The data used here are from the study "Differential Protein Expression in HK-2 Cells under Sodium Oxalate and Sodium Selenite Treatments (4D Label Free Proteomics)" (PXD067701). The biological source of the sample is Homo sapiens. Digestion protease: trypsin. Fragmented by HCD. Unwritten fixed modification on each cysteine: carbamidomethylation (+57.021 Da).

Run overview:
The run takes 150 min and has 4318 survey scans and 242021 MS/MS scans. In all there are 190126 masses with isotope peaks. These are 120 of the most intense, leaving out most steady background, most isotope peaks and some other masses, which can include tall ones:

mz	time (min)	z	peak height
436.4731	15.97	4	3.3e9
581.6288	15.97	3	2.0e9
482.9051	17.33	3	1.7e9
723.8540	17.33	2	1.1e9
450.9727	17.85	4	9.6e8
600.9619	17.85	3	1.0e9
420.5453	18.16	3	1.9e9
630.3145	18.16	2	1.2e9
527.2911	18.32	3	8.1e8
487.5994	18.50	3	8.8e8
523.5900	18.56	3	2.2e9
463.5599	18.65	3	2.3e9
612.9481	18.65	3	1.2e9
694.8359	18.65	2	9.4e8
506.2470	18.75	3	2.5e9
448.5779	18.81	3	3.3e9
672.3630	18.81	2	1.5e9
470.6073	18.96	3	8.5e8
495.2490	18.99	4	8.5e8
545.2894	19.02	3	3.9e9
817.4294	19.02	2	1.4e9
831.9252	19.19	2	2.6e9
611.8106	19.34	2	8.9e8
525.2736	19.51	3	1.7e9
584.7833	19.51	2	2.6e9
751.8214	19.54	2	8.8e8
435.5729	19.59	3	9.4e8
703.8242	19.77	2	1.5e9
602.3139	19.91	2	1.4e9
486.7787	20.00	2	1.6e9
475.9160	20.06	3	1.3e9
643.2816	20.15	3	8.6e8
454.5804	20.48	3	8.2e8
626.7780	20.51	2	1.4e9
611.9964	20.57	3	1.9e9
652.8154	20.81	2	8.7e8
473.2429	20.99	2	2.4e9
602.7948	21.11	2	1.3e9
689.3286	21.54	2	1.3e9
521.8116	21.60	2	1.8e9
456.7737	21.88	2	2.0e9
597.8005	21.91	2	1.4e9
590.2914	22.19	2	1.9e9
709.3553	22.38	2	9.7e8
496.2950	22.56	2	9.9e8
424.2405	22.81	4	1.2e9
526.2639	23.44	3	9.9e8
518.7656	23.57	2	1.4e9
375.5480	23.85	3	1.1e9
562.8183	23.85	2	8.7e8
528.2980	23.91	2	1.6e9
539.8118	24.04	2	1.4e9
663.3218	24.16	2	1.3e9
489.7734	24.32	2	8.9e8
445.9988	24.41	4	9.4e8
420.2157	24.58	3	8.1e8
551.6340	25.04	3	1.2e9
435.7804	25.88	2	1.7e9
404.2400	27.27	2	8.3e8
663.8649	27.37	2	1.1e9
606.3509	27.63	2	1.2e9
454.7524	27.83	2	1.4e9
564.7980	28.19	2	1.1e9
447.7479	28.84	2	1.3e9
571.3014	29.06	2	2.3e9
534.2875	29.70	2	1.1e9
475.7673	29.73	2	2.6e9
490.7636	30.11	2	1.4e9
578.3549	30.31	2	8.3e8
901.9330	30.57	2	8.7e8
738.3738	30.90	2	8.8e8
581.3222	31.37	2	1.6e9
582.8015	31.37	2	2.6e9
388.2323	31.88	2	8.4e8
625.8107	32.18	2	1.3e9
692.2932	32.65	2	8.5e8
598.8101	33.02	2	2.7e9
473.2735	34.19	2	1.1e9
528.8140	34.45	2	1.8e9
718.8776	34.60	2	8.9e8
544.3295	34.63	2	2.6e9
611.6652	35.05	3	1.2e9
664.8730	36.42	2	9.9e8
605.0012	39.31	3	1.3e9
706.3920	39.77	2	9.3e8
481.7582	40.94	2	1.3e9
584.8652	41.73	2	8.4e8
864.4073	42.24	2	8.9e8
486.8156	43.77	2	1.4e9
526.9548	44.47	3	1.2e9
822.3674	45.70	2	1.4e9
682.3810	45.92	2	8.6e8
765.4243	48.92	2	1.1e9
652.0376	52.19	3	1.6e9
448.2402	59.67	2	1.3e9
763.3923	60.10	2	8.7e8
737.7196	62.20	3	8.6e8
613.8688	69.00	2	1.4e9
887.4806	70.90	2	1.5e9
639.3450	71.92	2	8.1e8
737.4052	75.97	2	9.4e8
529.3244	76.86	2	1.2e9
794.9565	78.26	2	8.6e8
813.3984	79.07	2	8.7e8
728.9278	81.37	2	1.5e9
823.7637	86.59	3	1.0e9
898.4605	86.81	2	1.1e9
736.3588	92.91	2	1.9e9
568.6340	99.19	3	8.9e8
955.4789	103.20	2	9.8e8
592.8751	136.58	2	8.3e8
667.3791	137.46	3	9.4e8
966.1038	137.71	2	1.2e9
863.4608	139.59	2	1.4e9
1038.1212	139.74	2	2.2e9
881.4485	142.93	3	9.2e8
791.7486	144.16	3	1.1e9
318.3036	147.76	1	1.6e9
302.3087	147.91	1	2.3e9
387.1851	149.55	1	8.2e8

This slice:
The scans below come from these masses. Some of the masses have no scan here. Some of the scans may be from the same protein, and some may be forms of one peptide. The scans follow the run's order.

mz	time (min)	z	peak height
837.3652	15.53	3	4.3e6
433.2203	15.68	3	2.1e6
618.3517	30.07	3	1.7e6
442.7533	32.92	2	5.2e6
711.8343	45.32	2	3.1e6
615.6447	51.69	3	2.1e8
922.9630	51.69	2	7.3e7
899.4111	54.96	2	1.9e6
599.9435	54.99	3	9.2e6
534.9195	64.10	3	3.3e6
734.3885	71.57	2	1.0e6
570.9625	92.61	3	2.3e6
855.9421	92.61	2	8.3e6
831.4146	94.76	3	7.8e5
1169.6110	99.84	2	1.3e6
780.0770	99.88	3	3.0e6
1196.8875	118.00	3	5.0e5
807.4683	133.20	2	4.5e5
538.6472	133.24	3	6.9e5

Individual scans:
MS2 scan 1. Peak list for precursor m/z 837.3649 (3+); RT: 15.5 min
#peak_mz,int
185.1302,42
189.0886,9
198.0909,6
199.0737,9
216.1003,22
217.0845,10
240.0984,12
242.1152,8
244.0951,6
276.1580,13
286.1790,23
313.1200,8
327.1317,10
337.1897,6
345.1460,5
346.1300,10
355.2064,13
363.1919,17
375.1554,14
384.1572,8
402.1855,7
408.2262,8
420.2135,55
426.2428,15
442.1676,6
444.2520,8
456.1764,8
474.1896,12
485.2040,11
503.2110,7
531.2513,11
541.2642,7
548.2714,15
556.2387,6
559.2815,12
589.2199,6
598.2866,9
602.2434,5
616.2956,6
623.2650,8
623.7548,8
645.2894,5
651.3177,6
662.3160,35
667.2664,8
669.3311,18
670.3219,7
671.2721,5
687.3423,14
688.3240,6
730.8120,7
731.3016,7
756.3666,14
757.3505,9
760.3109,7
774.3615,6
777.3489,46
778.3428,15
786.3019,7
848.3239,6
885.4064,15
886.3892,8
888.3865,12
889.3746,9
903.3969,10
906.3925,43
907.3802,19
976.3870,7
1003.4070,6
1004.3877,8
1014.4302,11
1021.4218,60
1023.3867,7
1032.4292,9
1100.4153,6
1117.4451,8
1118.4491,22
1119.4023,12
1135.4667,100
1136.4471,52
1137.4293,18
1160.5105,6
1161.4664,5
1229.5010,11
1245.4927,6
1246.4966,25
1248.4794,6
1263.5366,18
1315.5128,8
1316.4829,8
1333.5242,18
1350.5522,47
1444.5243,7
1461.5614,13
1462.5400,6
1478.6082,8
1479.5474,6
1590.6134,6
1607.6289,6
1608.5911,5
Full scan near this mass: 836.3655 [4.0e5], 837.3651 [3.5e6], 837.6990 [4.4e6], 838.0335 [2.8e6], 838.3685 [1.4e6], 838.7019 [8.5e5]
Sequence: ALTSADGASEEQSQNDEDNQGSEK, very high, 99%
Peak identities: b2+ = 185.13, internal TS = 189.09, internal QS-H2O = 198.09, internal SE-H2O = 199.07, internal QS = 216.10, internal SE = 217.08, internal ADG = 244.10, y2+ = 276.16, b3+ = 286.18, internal EQS-H2O = 327.13, internal EQS = 345.15, internal SEE = 346.13, b4-H2O+ = 355.21, y3+ = 363.19, internal TSAD = 375.16, y4+ = 420.21, b5-H2O+ = 426.24, b5+ = 444.25, internal SEEQ = 474.19, y5-NH3+ = 531.25, b6-H2O+ = 541.26, y5+ = 548.27, b6+ = 559.28, b7-H2O+ = 598.29, b7+ = 616.30, y11-H2O++ = 623.27, y11-NH3++ = 623.75, y6-NH3+ = 645.29, y6+ = 662.32, y12-NH3++ = 667.27, b8-H2O+ = 669.33, b8+ = 687.34, y13-H2O++ = 730.81, y13-NH3++ = 731.30, b9-H2O+ = 756.37, y7-NH3+ = 760.31, b9+ = 774.36, y7+ = 777.35, b10-H2O+ = 885.41, y8-H2O+ = 888.39, y8-NH3+ = 889.37, b10+ = 903.40, y8+ = 906.39, y18++ = 976.39, y9-H2O+ = 1003.41, y9-NH3+ = 1004.39, b11-H2O+ = 1014.43, y9+ = 1021.42, b11+ = 1032.43, y10-H2O+ = 1117.45, y10-NH3+ = 1118.45, y10+ = 1135.47, b12+ = 1160.51, y11-H2O+ = 1245.49, y11-NH3+ = 1246.50, y11+ = 1263.54, y12-NH3+ = 1333.52, y12+ = 1350.55, y13-NH3+ = 1461.56, y13+ = 1478.61, y14-NH3+ = 1590.61, y14+ = 1607.63

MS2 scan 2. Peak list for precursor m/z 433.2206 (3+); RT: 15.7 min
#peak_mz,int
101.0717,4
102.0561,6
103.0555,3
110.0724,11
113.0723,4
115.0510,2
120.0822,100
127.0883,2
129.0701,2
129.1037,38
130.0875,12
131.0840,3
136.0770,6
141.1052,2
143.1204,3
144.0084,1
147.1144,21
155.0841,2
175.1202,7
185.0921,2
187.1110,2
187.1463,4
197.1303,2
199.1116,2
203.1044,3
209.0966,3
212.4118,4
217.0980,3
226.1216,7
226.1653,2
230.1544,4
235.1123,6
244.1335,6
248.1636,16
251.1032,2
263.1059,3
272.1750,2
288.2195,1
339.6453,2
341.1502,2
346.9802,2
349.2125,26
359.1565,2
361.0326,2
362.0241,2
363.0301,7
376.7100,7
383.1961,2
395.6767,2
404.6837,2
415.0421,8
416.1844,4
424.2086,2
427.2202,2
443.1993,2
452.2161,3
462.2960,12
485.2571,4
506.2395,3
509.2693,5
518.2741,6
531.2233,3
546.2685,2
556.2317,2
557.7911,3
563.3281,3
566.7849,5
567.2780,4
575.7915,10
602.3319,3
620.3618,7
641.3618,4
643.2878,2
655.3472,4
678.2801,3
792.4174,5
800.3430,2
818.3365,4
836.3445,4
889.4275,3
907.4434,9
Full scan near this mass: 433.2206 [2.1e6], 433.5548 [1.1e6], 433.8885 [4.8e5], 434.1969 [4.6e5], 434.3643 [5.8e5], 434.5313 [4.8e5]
Sequence: FDKDGDGTITTK, very high, 99%
Peak identities: F immonium = 120.08, y1-H2O+ = 129.10, y1-NH3+ = 130.09, y1+ = 147.11, internal TT-H2O = 185.09, internal TT = 203.10, y2-H2O+ = 230.15, a2+ = 235.11, internal DK = 244.13, y2+ = 248.16, b2+ = 263.11, b6++ = 339.65, y3+ = 349.21, internal DKDG = 416.18, parent-H2O+++ = 427.22, y4+ = 462.30, y10-H2O++ = 509.27, y10++ = 518.27, y11-H2O++ = 566.78, y11-NH3++ = 567.28, y11++ = 575.79, y6+ = 620.36, b6+ = 678.28, y8+ = 792.42, b8-H2O+ = 818.34, b8+ = 836.34, y9-H2O+ = 889.43, y9+ = 907.44

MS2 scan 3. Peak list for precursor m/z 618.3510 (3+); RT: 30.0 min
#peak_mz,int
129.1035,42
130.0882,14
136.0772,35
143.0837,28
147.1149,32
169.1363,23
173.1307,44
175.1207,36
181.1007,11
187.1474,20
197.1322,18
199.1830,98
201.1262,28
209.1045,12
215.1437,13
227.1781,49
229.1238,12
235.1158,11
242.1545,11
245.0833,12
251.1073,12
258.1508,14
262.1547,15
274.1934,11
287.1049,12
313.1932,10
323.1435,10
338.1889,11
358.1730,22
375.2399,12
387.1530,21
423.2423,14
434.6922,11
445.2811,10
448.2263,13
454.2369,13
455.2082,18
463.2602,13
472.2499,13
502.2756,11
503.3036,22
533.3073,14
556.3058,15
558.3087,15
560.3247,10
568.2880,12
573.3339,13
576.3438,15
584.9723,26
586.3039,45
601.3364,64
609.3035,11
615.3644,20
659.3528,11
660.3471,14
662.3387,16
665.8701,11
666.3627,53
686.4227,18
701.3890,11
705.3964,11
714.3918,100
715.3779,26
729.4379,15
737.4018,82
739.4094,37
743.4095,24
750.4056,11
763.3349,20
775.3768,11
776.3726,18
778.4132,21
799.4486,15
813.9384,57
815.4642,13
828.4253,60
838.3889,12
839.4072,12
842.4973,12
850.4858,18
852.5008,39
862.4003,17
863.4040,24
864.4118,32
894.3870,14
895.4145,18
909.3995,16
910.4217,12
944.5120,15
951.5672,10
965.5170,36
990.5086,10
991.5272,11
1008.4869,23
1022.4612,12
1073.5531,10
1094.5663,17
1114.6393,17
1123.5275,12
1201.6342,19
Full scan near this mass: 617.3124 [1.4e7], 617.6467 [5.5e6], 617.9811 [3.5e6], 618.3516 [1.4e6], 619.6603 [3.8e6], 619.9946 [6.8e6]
Sequence: LIAGAPSEGSGALKPELSR, very high, 99%
Peak identities: y1+ = 175.12, a2+ = 199.18, b2+ = 227.18, internal IAG = 242.15, y2+ = 262.15, internal IAGA = 313.19, y3+ = 375.24, y5+ = 601.34, y13++ = 665.87, y14++ = 714.39, y6+ = 729.44, b8+ = 739.41, y16++ = 778.41, y17++ = 813.94, y11+ = 1114.64

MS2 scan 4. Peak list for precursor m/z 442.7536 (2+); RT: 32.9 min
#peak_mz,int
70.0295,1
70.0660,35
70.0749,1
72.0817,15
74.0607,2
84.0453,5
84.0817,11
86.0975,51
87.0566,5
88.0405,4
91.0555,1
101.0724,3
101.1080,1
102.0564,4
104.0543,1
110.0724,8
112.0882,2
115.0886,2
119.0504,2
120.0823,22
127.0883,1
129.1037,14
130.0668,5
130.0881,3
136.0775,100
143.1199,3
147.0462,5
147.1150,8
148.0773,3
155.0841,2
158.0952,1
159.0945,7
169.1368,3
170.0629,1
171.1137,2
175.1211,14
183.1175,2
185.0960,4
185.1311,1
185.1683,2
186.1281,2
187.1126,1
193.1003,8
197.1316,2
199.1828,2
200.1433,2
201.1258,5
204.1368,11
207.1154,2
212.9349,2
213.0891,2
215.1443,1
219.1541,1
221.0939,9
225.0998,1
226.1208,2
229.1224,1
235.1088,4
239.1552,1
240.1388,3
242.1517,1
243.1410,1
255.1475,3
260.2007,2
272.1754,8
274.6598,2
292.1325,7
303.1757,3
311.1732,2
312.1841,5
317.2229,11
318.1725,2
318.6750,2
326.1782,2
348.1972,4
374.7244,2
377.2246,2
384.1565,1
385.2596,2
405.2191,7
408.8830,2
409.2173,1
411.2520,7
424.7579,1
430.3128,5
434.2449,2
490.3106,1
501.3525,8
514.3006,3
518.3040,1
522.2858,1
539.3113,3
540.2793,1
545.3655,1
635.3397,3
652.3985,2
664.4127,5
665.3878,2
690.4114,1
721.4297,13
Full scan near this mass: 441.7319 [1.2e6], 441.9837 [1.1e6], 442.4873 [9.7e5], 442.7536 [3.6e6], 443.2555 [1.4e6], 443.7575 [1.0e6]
Sequence: YGYALLGK, high, 85%
Peak identities: K-NH3 immonium = 84.08, L/I immonium = 86.10, K immonium = 101.11, y1-H2O+ = 129.10, y1-NH3+ = 130.09, Y immonium = 136.08, y1+ = 147.12, y2-H2O+ = 186.13, y2-NH3+ = 187.11, a2+ = 193.10, y2+ = 204.14, b2+ = 221.09, internal GYA = 292.13, y3+ = 317.22, internal YAL = 348.20, b3+ = 384.16, internal GYAL = 405.22, y4+ = 430.31, parent-NH3++ = 434.24, y5+ = 501.35, y6+ = 664.41, y7+ = 721.43

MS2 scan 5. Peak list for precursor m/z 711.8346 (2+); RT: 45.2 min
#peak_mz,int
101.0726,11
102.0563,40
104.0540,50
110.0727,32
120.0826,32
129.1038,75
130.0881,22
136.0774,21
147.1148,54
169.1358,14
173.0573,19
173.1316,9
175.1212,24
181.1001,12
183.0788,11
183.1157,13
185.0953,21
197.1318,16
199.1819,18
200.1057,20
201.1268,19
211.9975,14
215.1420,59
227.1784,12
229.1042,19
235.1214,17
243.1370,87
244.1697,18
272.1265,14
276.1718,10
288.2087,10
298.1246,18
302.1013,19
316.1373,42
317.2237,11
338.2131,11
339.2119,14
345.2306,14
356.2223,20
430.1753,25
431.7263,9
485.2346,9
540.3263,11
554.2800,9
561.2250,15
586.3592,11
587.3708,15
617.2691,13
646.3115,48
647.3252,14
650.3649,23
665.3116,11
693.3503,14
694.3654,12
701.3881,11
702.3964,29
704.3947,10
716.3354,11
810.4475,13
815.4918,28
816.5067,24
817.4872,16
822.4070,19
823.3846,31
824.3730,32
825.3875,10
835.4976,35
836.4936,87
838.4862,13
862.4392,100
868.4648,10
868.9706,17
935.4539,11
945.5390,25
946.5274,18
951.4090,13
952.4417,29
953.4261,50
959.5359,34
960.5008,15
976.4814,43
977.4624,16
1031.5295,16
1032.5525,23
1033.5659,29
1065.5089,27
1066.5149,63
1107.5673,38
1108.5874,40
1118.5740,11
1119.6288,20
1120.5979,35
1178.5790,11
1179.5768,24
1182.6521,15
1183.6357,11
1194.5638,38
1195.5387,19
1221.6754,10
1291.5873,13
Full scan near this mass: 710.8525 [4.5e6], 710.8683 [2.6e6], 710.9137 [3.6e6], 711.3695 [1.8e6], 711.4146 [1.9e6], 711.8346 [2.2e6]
Sequence: MPSMNPDGFEAVK, very high, 99%
Peak identities: E immonium = 102.06, M immonium = 104.05, F immonium = 120.08, y1-H2O+ = 129.10, y1-NH3+ = 130.09, y1+ = 147.11, b2+ = 229.10, b3-H2O+ = 298.12, b3+ = 316.14, y3+ = 317.22, y8++ = 431.73, b5+ = 561.23, internal PDGFEA = 617.27, y12++ = 646.31, y6+ = 650.36, y8+ = 862.44, y9+ = 976.48, y11+ = 1194.56

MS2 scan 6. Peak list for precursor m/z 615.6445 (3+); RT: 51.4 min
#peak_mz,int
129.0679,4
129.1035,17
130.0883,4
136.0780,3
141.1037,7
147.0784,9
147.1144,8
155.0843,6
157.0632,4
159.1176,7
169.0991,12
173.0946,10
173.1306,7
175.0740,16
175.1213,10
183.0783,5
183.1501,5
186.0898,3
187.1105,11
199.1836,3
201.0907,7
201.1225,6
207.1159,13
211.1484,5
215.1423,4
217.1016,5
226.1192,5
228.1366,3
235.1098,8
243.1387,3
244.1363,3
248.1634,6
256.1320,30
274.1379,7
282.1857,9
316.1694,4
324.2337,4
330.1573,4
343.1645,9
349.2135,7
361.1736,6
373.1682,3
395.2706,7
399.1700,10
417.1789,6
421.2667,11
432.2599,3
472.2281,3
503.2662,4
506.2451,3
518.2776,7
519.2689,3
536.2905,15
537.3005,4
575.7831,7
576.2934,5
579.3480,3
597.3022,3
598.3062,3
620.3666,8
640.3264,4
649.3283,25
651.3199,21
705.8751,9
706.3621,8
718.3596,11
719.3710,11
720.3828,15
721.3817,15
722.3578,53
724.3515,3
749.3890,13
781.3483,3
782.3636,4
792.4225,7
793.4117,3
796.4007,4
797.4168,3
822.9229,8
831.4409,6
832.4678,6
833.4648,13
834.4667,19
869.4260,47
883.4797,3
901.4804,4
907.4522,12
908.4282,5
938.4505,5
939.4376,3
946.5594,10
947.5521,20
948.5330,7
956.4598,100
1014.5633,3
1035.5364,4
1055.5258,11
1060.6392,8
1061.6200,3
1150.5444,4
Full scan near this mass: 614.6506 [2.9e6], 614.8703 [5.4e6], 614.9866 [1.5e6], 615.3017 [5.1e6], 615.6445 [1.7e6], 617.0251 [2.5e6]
Against scan 2, this peptide measures about 547.27 Da heavier. Shared peaks include scan 2's y1+, y2+, y3+, y6+, y8+, y9+, y10++ and y11++.
Sequence: EAFSLFDKDGDGTITTK, very high, 99%
Peak identities: y1-H2O+ = 129.10, y1-NH3+ = 130.09, y1+ = 147.11, a2+ = 173.09, b2-H2O+ = 183.08, b2+ = 201.09, y2+ = 248.16, y3+ = 349.21, b4-H2O+ = 417.18, y10++ = 518.28, y11++ = 575.78, y6+ = 620.37, y12-H2O++ = 640.33, y12++ = 649.33, y13++ = 705.88, y7-NH3+ = 718.36, y14++ = 749.39, y8+ = 792.42, y15++ = 822.92, y9+ = 907.45, y10+ = 1035.54

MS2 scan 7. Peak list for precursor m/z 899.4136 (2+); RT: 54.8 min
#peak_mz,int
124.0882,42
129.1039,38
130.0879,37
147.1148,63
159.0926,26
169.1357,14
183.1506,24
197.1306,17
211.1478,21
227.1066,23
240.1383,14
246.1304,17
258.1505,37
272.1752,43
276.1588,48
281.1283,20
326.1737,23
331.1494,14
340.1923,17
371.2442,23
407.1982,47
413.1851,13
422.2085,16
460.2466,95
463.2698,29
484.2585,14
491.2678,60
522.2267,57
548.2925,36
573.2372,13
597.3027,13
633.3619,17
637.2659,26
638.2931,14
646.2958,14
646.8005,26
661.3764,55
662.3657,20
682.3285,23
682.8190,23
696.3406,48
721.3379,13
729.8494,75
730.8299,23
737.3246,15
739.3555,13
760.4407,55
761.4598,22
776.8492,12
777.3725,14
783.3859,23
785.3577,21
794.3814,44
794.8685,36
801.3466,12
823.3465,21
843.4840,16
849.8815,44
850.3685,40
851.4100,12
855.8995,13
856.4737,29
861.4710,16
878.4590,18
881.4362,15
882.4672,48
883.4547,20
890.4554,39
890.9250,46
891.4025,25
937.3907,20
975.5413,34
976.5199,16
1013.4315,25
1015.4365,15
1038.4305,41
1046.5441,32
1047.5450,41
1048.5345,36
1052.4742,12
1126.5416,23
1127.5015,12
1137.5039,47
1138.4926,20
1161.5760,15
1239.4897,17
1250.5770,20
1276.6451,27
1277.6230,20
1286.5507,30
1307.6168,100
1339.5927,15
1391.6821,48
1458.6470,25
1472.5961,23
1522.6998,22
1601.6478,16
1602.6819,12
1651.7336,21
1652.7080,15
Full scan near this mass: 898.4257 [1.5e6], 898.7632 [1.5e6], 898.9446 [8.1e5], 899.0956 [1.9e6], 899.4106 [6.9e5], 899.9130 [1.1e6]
Sequence: VPEWCLDDWHPSEK, very high, 99%
Peak identities: y1-H2O+ = 129.10, y1-NH3+ = 130.09, y1+ = 147.11, W immonium = 159.09, a2+ = 169.14, b2+ = 197.13, y2-H2O+ = 258.15, y2+ = 276.16, b3+ = 326.17, y4+ = 460.25, y5+ = 597.30, y6+ = 783.39, b6+ = 785.36, y12++ = 801.35, y13++ = 849.88, y8+ = 1013.43, b8+ = 1015.44, y9+ = 1126.54, y10+ = 1286.55, y12+ = 1601.65, b13+ = 1651.73

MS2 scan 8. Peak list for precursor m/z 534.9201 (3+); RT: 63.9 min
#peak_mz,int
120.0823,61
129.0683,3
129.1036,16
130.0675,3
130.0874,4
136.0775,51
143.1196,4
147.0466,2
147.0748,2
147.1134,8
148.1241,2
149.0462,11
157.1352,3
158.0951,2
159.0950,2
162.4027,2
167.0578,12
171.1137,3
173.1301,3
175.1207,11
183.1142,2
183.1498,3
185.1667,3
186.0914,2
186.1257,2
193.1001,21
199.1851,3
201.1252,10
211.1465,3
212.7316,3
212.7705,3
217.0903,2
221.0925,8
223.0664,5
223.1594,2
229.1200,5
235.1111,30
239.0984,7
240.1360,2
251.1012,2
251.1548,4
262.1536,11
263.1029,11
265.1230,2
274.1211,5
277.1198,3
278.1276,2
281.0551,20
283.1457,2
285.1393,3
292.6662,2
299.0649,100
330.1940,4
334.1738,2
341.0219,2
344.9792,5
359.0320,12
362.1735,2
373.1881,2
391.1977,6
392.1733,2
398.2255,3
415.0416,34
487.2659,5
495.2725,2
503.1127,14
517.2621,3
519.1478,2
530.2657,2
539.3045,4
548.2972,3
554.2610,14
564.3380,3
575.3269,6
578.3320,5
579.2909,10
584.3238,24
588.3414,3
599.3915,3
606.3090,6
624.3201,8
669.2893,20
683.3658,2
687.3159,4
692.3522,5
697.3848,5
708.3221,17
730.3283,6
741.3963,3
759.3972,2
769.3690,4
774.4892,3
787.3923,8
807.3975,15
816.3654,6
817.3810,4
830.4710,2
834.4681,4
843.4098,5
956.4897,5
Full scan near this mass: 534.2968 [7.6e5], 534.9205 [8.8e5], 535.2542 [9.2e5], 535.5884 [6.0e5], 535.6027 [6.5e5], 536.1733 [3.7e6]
Sequence: HPLFEYFDYESR, very high, 99%
Peak identities: F immonium = 120.08, Y immonium = 136.08, y1-NH3+ = 158.10, y1+ = 175.12, y2+ = 262.15, b3-H2O+ = 330.19, y3-H2O+ = 373.19, y3+ = 391.20, b4+ = 495.27, y4+ = 554.26, b5-H2O+ = 606.31, b5+ = 624.32, y5+ = 669.29, b6-H2O+ = 769.37, b6+ = 787.39, y6+ = 816.37

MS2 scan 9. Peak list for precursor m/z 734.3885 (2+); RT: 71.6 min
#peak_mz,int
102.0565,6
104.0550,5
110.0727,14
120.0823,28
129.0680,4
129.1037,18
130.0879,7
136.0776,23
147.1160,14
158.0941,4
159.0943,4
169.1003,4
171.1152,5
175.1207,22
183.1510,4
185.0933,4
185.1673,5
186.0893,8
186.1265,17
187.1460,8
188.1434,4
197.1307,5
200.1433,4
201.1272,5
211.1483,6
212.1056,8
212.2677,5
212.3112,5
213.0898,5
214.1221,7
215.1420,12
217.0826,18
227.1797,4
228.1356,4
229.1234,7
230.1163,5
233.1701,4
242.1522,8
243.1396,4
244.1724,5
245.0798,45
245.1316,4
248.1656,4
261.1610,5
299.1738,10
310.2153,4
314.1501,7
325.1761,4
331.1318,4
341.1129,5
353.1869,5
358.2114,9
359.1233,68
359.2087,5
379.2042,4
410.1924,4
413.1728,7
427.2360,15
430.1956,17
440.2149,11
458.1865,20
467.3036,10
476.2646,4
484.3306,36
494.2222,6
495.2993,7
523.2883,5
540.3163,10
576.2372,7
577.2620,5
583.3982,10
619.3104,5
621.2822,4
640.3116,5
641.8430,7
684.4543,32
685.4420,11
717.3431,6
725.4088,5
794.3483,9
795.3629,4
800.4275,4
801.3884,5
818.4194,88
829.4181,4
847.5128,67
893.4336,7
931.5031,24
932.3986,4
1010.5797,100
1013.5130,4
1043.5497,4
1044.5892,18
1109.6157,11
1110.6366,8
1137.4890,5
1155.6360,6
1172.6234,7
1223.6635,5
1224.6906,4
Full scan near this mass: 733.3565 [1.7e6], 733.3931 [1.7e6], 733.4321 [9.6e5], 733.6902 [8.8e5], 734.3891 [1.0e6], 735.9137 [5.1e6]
Sequence: DENVYYTVPLVR, very high, 99%
Peak identities: E immonium = 102.06, Y immonium = 136.08, y1-NH3+ = 158.09, y1+ = 175.12, a2+ = 217.08, b2+ = 245.08, internal VPL = 310.22, a3+ = 331.13, b3-H2O+ = 341.11, b3+ = 359.12, a4+ = 430.20, b4+ = 458.19, y4-NH3+ = 467.30, y4+ = 484.33, y5+ = 583.40, y6+ = 684.45, y7+ = 847.51, y8+ = 1010.58

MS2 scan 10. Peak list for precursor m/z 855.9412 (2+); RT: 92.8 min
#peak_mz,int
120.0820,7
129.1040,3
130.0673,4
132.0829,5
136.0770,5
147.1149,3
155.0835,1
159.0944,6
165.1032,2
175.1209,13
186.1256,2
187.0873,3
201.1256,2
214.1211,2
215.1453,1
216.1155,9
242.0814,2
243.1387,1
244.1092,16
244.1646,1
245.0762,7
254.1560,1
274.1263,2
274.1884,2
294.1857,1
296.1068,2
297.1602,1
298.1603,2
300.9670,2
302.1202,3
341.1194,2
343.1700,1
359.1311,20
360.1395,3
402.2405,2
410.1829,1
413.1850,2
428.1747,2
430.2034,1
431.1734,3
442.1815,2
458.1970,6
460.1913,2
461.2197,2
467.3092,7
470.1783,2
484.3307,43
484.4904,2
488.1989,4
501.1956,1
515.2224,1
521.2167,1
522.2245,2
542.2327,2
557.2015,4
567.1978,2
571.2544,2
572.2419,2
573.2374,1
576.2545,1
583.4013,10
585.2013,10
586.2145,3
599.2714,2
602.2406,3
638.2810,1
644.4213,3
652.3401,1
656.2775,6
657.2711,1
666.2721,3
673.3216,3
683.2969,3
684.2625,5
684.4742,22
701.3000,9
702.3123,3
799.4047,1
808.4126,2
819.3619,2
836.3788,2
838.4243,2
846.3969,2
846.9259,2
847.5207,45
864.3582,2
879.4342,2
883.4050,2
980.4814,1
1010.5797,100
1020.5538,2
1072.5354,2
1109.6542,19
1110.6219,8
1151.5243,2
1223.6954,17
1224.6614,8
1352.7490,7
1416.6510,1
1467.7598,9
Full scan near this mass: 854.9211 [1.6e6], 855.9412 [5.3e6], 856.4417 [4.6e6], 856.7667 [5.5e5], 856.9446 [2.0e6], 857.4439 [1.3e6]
Compared with scan 9, the neutral mass is about 243.11 Da heavier. Shared peaks include scan 9's y1+, y4+, y5+, y7+ and y8+. Shifted by that mass: scan 9's b4+ to 701.30 (b6+ here).
Sequence: GWDENVYYTVPLVR, very high, 99%
Peak identities: Y immonium = 136.08, W immonium = 159.09, y1+ = 175.12, internal NV-CO = 186.13, internal TV = 201.13, internal NV = 214.12, a2+ = 216.12, b2+ = 244.11, y2+ = 274.19, b3-H2O+ = 341.12, b3+ = 359.13, internal DENV = 458.20, y4-NH3+ = 467.31, b4-H2O+ = 470.18, y4+ = 484.33, y5+ = 583.40, b5-NH3+ = 585.20, b6-H2O+ = 683.30, b6-NH3+ = 684.26, b6+ = 701.30, parent-H2O++ = 846.93, y7+ = 847.52, b7+ = 864.36, y8+ = 1010.58, y9+ = 1109.65, y10+ = 1223.70, y11+ = 1352.75, y12+ = 1467.76

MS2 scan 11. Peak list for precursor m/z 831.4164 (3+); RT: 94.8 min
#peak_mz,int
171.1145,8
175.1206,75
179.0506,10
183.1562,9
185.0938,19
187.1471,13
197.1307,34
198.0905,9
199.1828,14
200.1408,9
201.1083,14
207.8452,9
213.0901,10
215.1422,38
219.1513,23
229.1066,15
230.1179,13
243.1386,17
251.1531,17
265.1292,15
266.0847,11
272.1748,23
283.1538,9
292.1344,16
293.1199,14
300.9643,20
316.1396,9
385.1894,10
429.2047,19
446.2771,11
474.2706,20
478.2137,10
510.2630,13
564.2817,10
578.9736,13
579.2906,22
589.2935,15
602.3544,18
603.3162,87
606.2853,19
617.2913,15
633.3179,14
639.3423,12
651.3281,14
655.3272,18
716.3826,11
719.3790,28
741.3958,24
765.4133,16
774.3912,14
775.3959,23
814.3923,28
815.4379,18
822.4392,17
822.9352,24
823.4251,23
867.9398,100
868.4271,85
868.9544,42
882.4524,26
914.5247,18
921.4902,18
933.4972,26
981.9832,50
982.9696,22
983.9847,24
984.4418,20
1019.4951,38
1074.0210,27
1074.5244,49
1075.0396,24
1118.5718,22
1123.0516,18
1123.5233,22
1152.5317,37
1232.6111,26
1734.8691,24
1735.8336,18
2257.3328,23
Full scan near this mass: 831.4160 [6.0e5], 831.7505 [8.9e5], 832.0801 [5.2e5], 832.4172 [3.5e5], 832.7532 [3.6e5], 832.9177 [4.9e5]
Sequence: LTMPSPMPEYLNVHYIGESASR, very high, 99%
Peak identities: y1+ = 175.12, a2+ = 187.15, b2-H2O+ = 197.13, b2+ = 215.14, y9++ = 510.26, y6+ = 606.29, y7+ = 719.38, y15++ = 867.94, y8+ = 882.45, y17++ = 981.98, b9+ = 984.44, y9+ = 1019.50, y19++ = 1074.02, y19++ isotope = 1074.52, y10+ = 1118.57, y11+ = 1232.61, y15+ = 1734.87

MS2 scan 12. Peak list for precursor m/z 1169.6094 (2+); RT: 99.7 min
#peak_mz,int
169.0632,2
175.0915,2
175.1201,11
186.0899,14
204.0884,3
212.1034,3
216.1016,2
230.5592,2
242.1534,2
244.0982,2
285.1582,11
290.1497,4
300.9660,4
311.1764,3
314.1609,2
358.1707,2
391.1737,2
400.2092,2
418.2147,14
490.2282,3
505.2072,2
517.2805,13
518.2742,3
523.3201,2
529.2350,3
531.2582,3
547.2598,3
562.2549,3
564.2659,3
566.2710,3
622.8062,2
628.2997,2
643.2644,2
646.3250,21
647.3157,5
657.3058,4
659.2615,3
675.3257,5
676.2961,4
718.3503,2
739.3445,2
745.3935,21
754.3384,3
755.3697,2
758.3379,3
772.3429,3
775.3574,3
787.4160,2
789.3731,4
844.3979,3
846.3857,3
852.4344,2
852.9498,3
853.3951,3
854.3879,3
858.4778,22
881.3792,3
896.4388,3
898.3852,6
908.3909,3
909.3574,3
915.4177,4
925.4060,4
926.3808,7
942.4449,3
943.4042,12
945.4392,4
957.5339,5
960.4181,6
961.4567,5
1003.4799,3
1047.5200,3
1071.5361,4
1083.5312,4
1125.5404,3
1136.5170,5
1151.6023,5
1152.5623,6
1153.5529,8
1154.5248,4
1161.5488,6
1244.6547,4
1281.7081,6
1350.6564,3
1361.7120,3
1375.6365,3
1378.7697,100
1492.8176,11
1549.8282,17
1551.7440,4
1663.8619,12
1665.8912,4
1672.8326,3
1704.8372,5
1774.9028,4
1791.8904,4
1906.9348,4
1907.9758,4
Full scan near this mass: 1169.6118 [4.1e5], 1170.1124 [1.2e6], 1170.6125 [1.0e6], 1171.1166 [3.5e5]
Sequence: GQVFDQNGNPLPNVIVEVQDR, very high, 99%
Peak identities: b2-NH3+ = 169.06, y1+ = 175.12, b2+ = 186.09, internal NP = 212.10, b3+ = 285.16, y2+ = 290.15, internal PNV = 311.18, y3+ = 418.21, internal FDQN = 505.21, y4+ = 517.28, b5-H2O+ = 529.24, b5+ = 547.26, y5-H2O+ = 628.30, y5+ = 646.33, a6+ = 647.32, b6-H2O+ = 657.31, b6+ = 675.33, y6+ = 745.39, b7-NH3+ = 772.34, b7+ = 789.37, b8+ = 846.39, y7+ = 858.48, b9-NH3+ = 943.40, y8+ = 957.53, b9+ = 960.42, y10-NH3+ = 1151.60, b11-H2O+ = 1152.56, b11-NH3+ = 1153.55, y11+ = 1281.71, y12+ = 1378.77, y13+ = 1492.82, y14+ = 1549.83, y15+ = 1663.86, y16-NH3+ = 1774.90, y17+ = 1906.93

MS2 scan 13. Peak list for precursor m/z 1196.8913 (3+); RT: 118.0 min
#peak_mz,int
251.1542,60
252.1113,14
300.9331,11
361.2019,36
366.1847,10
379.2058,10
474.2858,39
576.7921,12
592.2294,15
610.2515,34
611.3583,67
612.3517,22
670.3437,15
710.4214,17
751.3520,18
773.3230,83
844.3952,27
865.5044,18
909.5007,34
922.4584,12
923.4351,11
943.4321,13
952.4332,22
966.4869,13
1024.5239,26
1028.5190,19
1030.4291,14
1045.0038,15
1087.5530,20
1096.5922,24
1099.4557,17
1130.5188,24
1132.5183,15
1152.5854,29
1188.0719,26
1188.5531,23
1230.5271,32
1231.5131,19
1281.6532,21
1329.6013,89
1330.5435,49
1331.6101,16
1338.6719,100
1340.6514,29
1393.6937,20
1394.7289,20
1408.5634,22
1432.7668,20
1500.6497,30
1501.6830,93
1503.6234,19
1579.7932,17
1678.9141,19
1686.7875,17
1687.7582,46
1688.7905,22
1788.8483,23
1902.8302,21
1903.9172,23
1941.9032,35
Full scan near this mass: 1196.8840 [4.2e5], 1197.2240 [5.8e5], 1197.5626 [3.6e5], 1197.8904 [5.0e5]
Sequence: HLDEDYPCSLVGNWNTWYGEQDQAVHLWR, very high, 99%
Peak identities: b2+ = 251.15, y2+ = 361.20, b3+ = 366.18, y3+ = 474.29, y9++ = 576.79, b5-H2O+ = 592.23, b5+ = 610.25, y5+ = 710.42, y12++ = 751.35, b6+ = 773.32, y13++ = 844.40, y7+ = 909.50, y15-NH3++ = 943.43, y8+ = 1024.52, y16++ = 1045.00, y18++ = 1130.52, y9+ = 1152.59, b10+ = 1230.53, y10+ = 1281.65, b11+ = 1329.60, y11+ = 1338.67, b13+ = 1500.65, y14+ = 1788.85

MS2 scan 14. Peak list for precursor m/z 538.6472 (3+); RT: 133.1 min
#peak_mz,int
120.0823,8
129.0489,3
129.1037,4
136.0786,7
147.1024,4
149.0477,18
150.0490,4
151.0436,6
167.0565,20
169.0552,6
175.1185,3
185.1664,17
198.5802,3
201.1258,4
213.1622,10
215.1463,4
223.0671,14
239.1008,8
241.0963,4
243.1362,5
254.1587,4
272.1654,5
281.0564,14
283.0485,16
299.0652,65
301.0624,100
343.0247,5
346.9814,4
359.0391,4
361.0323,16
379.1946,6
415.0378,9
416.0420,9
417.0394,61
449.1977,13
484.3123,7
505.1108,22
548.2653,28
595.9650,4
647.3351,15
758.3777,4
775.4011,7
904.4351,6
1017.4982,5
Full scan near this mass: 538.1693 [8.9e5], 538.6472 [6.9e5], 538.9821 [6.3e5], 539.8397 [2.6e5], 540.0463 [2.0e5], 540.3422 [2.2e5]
Sequence: IVLTGILEQVVNCR, very high, 99%
Peak identities: y1+ = 175.12, a2+ = 185.17, b2+ = 213.16, y3+ = 449.20, b5+ = 484.31, y4+ = 548.27, y5+ = 647.34, y6-NH3+ = 758.38, y6+ = 775.40, y7+ = 904.44

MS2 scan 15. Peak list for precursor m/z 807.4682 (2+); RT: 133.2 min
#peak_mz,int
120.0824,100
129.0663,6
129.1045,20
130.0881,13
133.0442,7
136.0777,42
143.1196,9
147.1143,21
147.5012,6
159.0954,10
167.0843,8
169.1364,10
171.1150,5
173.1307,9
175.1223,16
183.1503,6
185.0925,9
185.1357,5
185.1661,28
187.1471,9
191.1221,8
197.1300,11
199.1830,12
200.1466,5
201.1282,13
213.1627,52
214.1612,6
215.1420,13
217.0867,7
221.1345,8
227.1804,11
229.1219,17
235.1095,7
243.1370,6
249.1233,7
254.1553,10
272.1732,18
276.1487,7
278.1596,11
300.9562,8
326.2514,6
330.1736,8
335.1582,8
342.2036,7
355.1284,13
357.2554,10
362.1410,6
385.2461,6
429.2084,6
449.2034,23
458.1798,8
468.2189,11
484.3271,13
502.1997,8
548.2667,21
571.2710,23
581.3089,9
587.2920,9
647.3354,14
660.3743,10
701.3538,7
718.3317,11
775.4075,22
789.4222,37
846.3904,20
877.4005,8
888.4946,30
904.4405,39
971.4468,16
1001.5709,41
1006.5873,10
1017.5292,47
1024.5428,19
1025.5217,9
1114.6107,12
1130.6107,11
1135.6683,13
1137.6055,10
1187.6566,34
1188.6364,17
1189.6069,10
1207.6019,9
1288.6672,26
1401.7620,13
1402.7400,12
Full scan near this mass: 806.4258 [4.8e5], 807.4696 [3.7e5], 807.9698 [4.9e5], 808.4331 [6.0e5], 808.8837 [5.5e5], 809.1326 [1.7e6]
Same neutral mass as scan 14, in a different charge state and at about the same time. Shared peaks include that scan's b2+, y1+, y3+, y4+, y5+, y6+ and y7+.
Sequence: IVLTGILEQVVNCR, very high, 99%
Peak identities: C(cam) immonium = 133.04, y1+ = 175.12, a2+ = 185.17, b2+ = 213.16, b3+ = 326.25, y2+ = 335.16, internal LTGI = 385.25, y3+ = 449.20, b5+ = 484.33, y4+ = 548.27, y5+ = 647.34, y6+ = 775.41, y7+ = 904.44, y8+ = 1017.53, y9+ = 1130.61, y11+ = 1288.67, y12+ = 1401.76

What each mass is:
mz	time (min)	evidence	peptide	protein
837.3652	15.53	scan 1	ALTSADGASEEQSQNDEDNQGSEK	MRPS27
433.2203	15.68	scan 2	FDKDGDGTITTK	CALM1
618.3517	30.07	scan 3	LIAGAPSEGSGALKPELSR	NOC3L
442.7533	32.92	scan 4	YGYALLGK	MRPS27
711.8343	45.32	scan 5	MPSMNPDGFEAVK	CPM
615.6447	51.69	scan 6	EAFSLFDKDGDGTITTK	CALM1
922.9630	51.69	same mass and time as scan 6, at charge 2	EAFSLFDKDGDGTITTK	CALM1
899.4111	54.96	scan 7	VPEWCLDDWHPSEK	NDUFB9
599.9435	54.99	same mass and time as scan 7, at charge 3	VPEWCLDDWHPSEK	NDUFB9
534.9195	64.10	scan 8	HPLFEYFDYESR	VPS35
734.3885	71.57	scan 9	DENVYYTVPLVR	NIPSNAP1
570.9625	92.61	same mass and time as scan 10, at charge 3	GWDENVYYTVPLVR	NIPSNAP1
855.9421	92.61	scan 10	GWDENVYYTVPLVR	NIPSNAP1
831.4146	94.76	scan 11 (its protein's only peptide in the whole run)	LTMPSPMPEYLNVHYIGESASR	NR2C1 (rests on one peptide)
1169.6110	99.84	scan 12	GQVFDQNGNPLPNVIVEVQDR	CPM
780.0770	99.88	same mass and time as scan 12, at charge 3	GQVFDQNGNPLPNVIVEVQDR	CPM
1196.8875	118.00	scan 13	HLDEDYPCSLVGNWNTWYGEQDQAVHLWR	NIPSNAP1
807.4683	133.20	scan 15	IVLTGILEQVVNCR	VPS35
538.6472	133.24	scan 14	IVLTGILEQVVNCR	VPS35

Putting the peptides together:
- Scans 1 and 4: 2 peptides of Small ribosomal subunit protein mS27 (MRPS27, Q92552). These scans cover residues 226-233 and 289-312 of its 414 residues.
- Scans 2 and 6: 2 peptides of Calmodulin-1 (CALM1, P0DP23). These scans cover residues 15-31 of its 149 residues.
- Scans 5 and 12: 2 peptides of Carboxypeptidase M (CPM, P14384). These scans cover residues 122-134 and 317-337 of its 443 residues.
- Scans 8, 14 and 15: 2 peptides of Vacuolar protein sorting-associated protein 35 (VPS35, Q96QK1). These scans cover residues 241-254 and 422-433 of its 796 residues.
- Scans 9, 10 and 13: 3 peptides of Protein NipSnap homolog 1 (NIPSNAP1, Q9BPW8). These scans cover residues 99-127 and 255-268 of its 284 residues.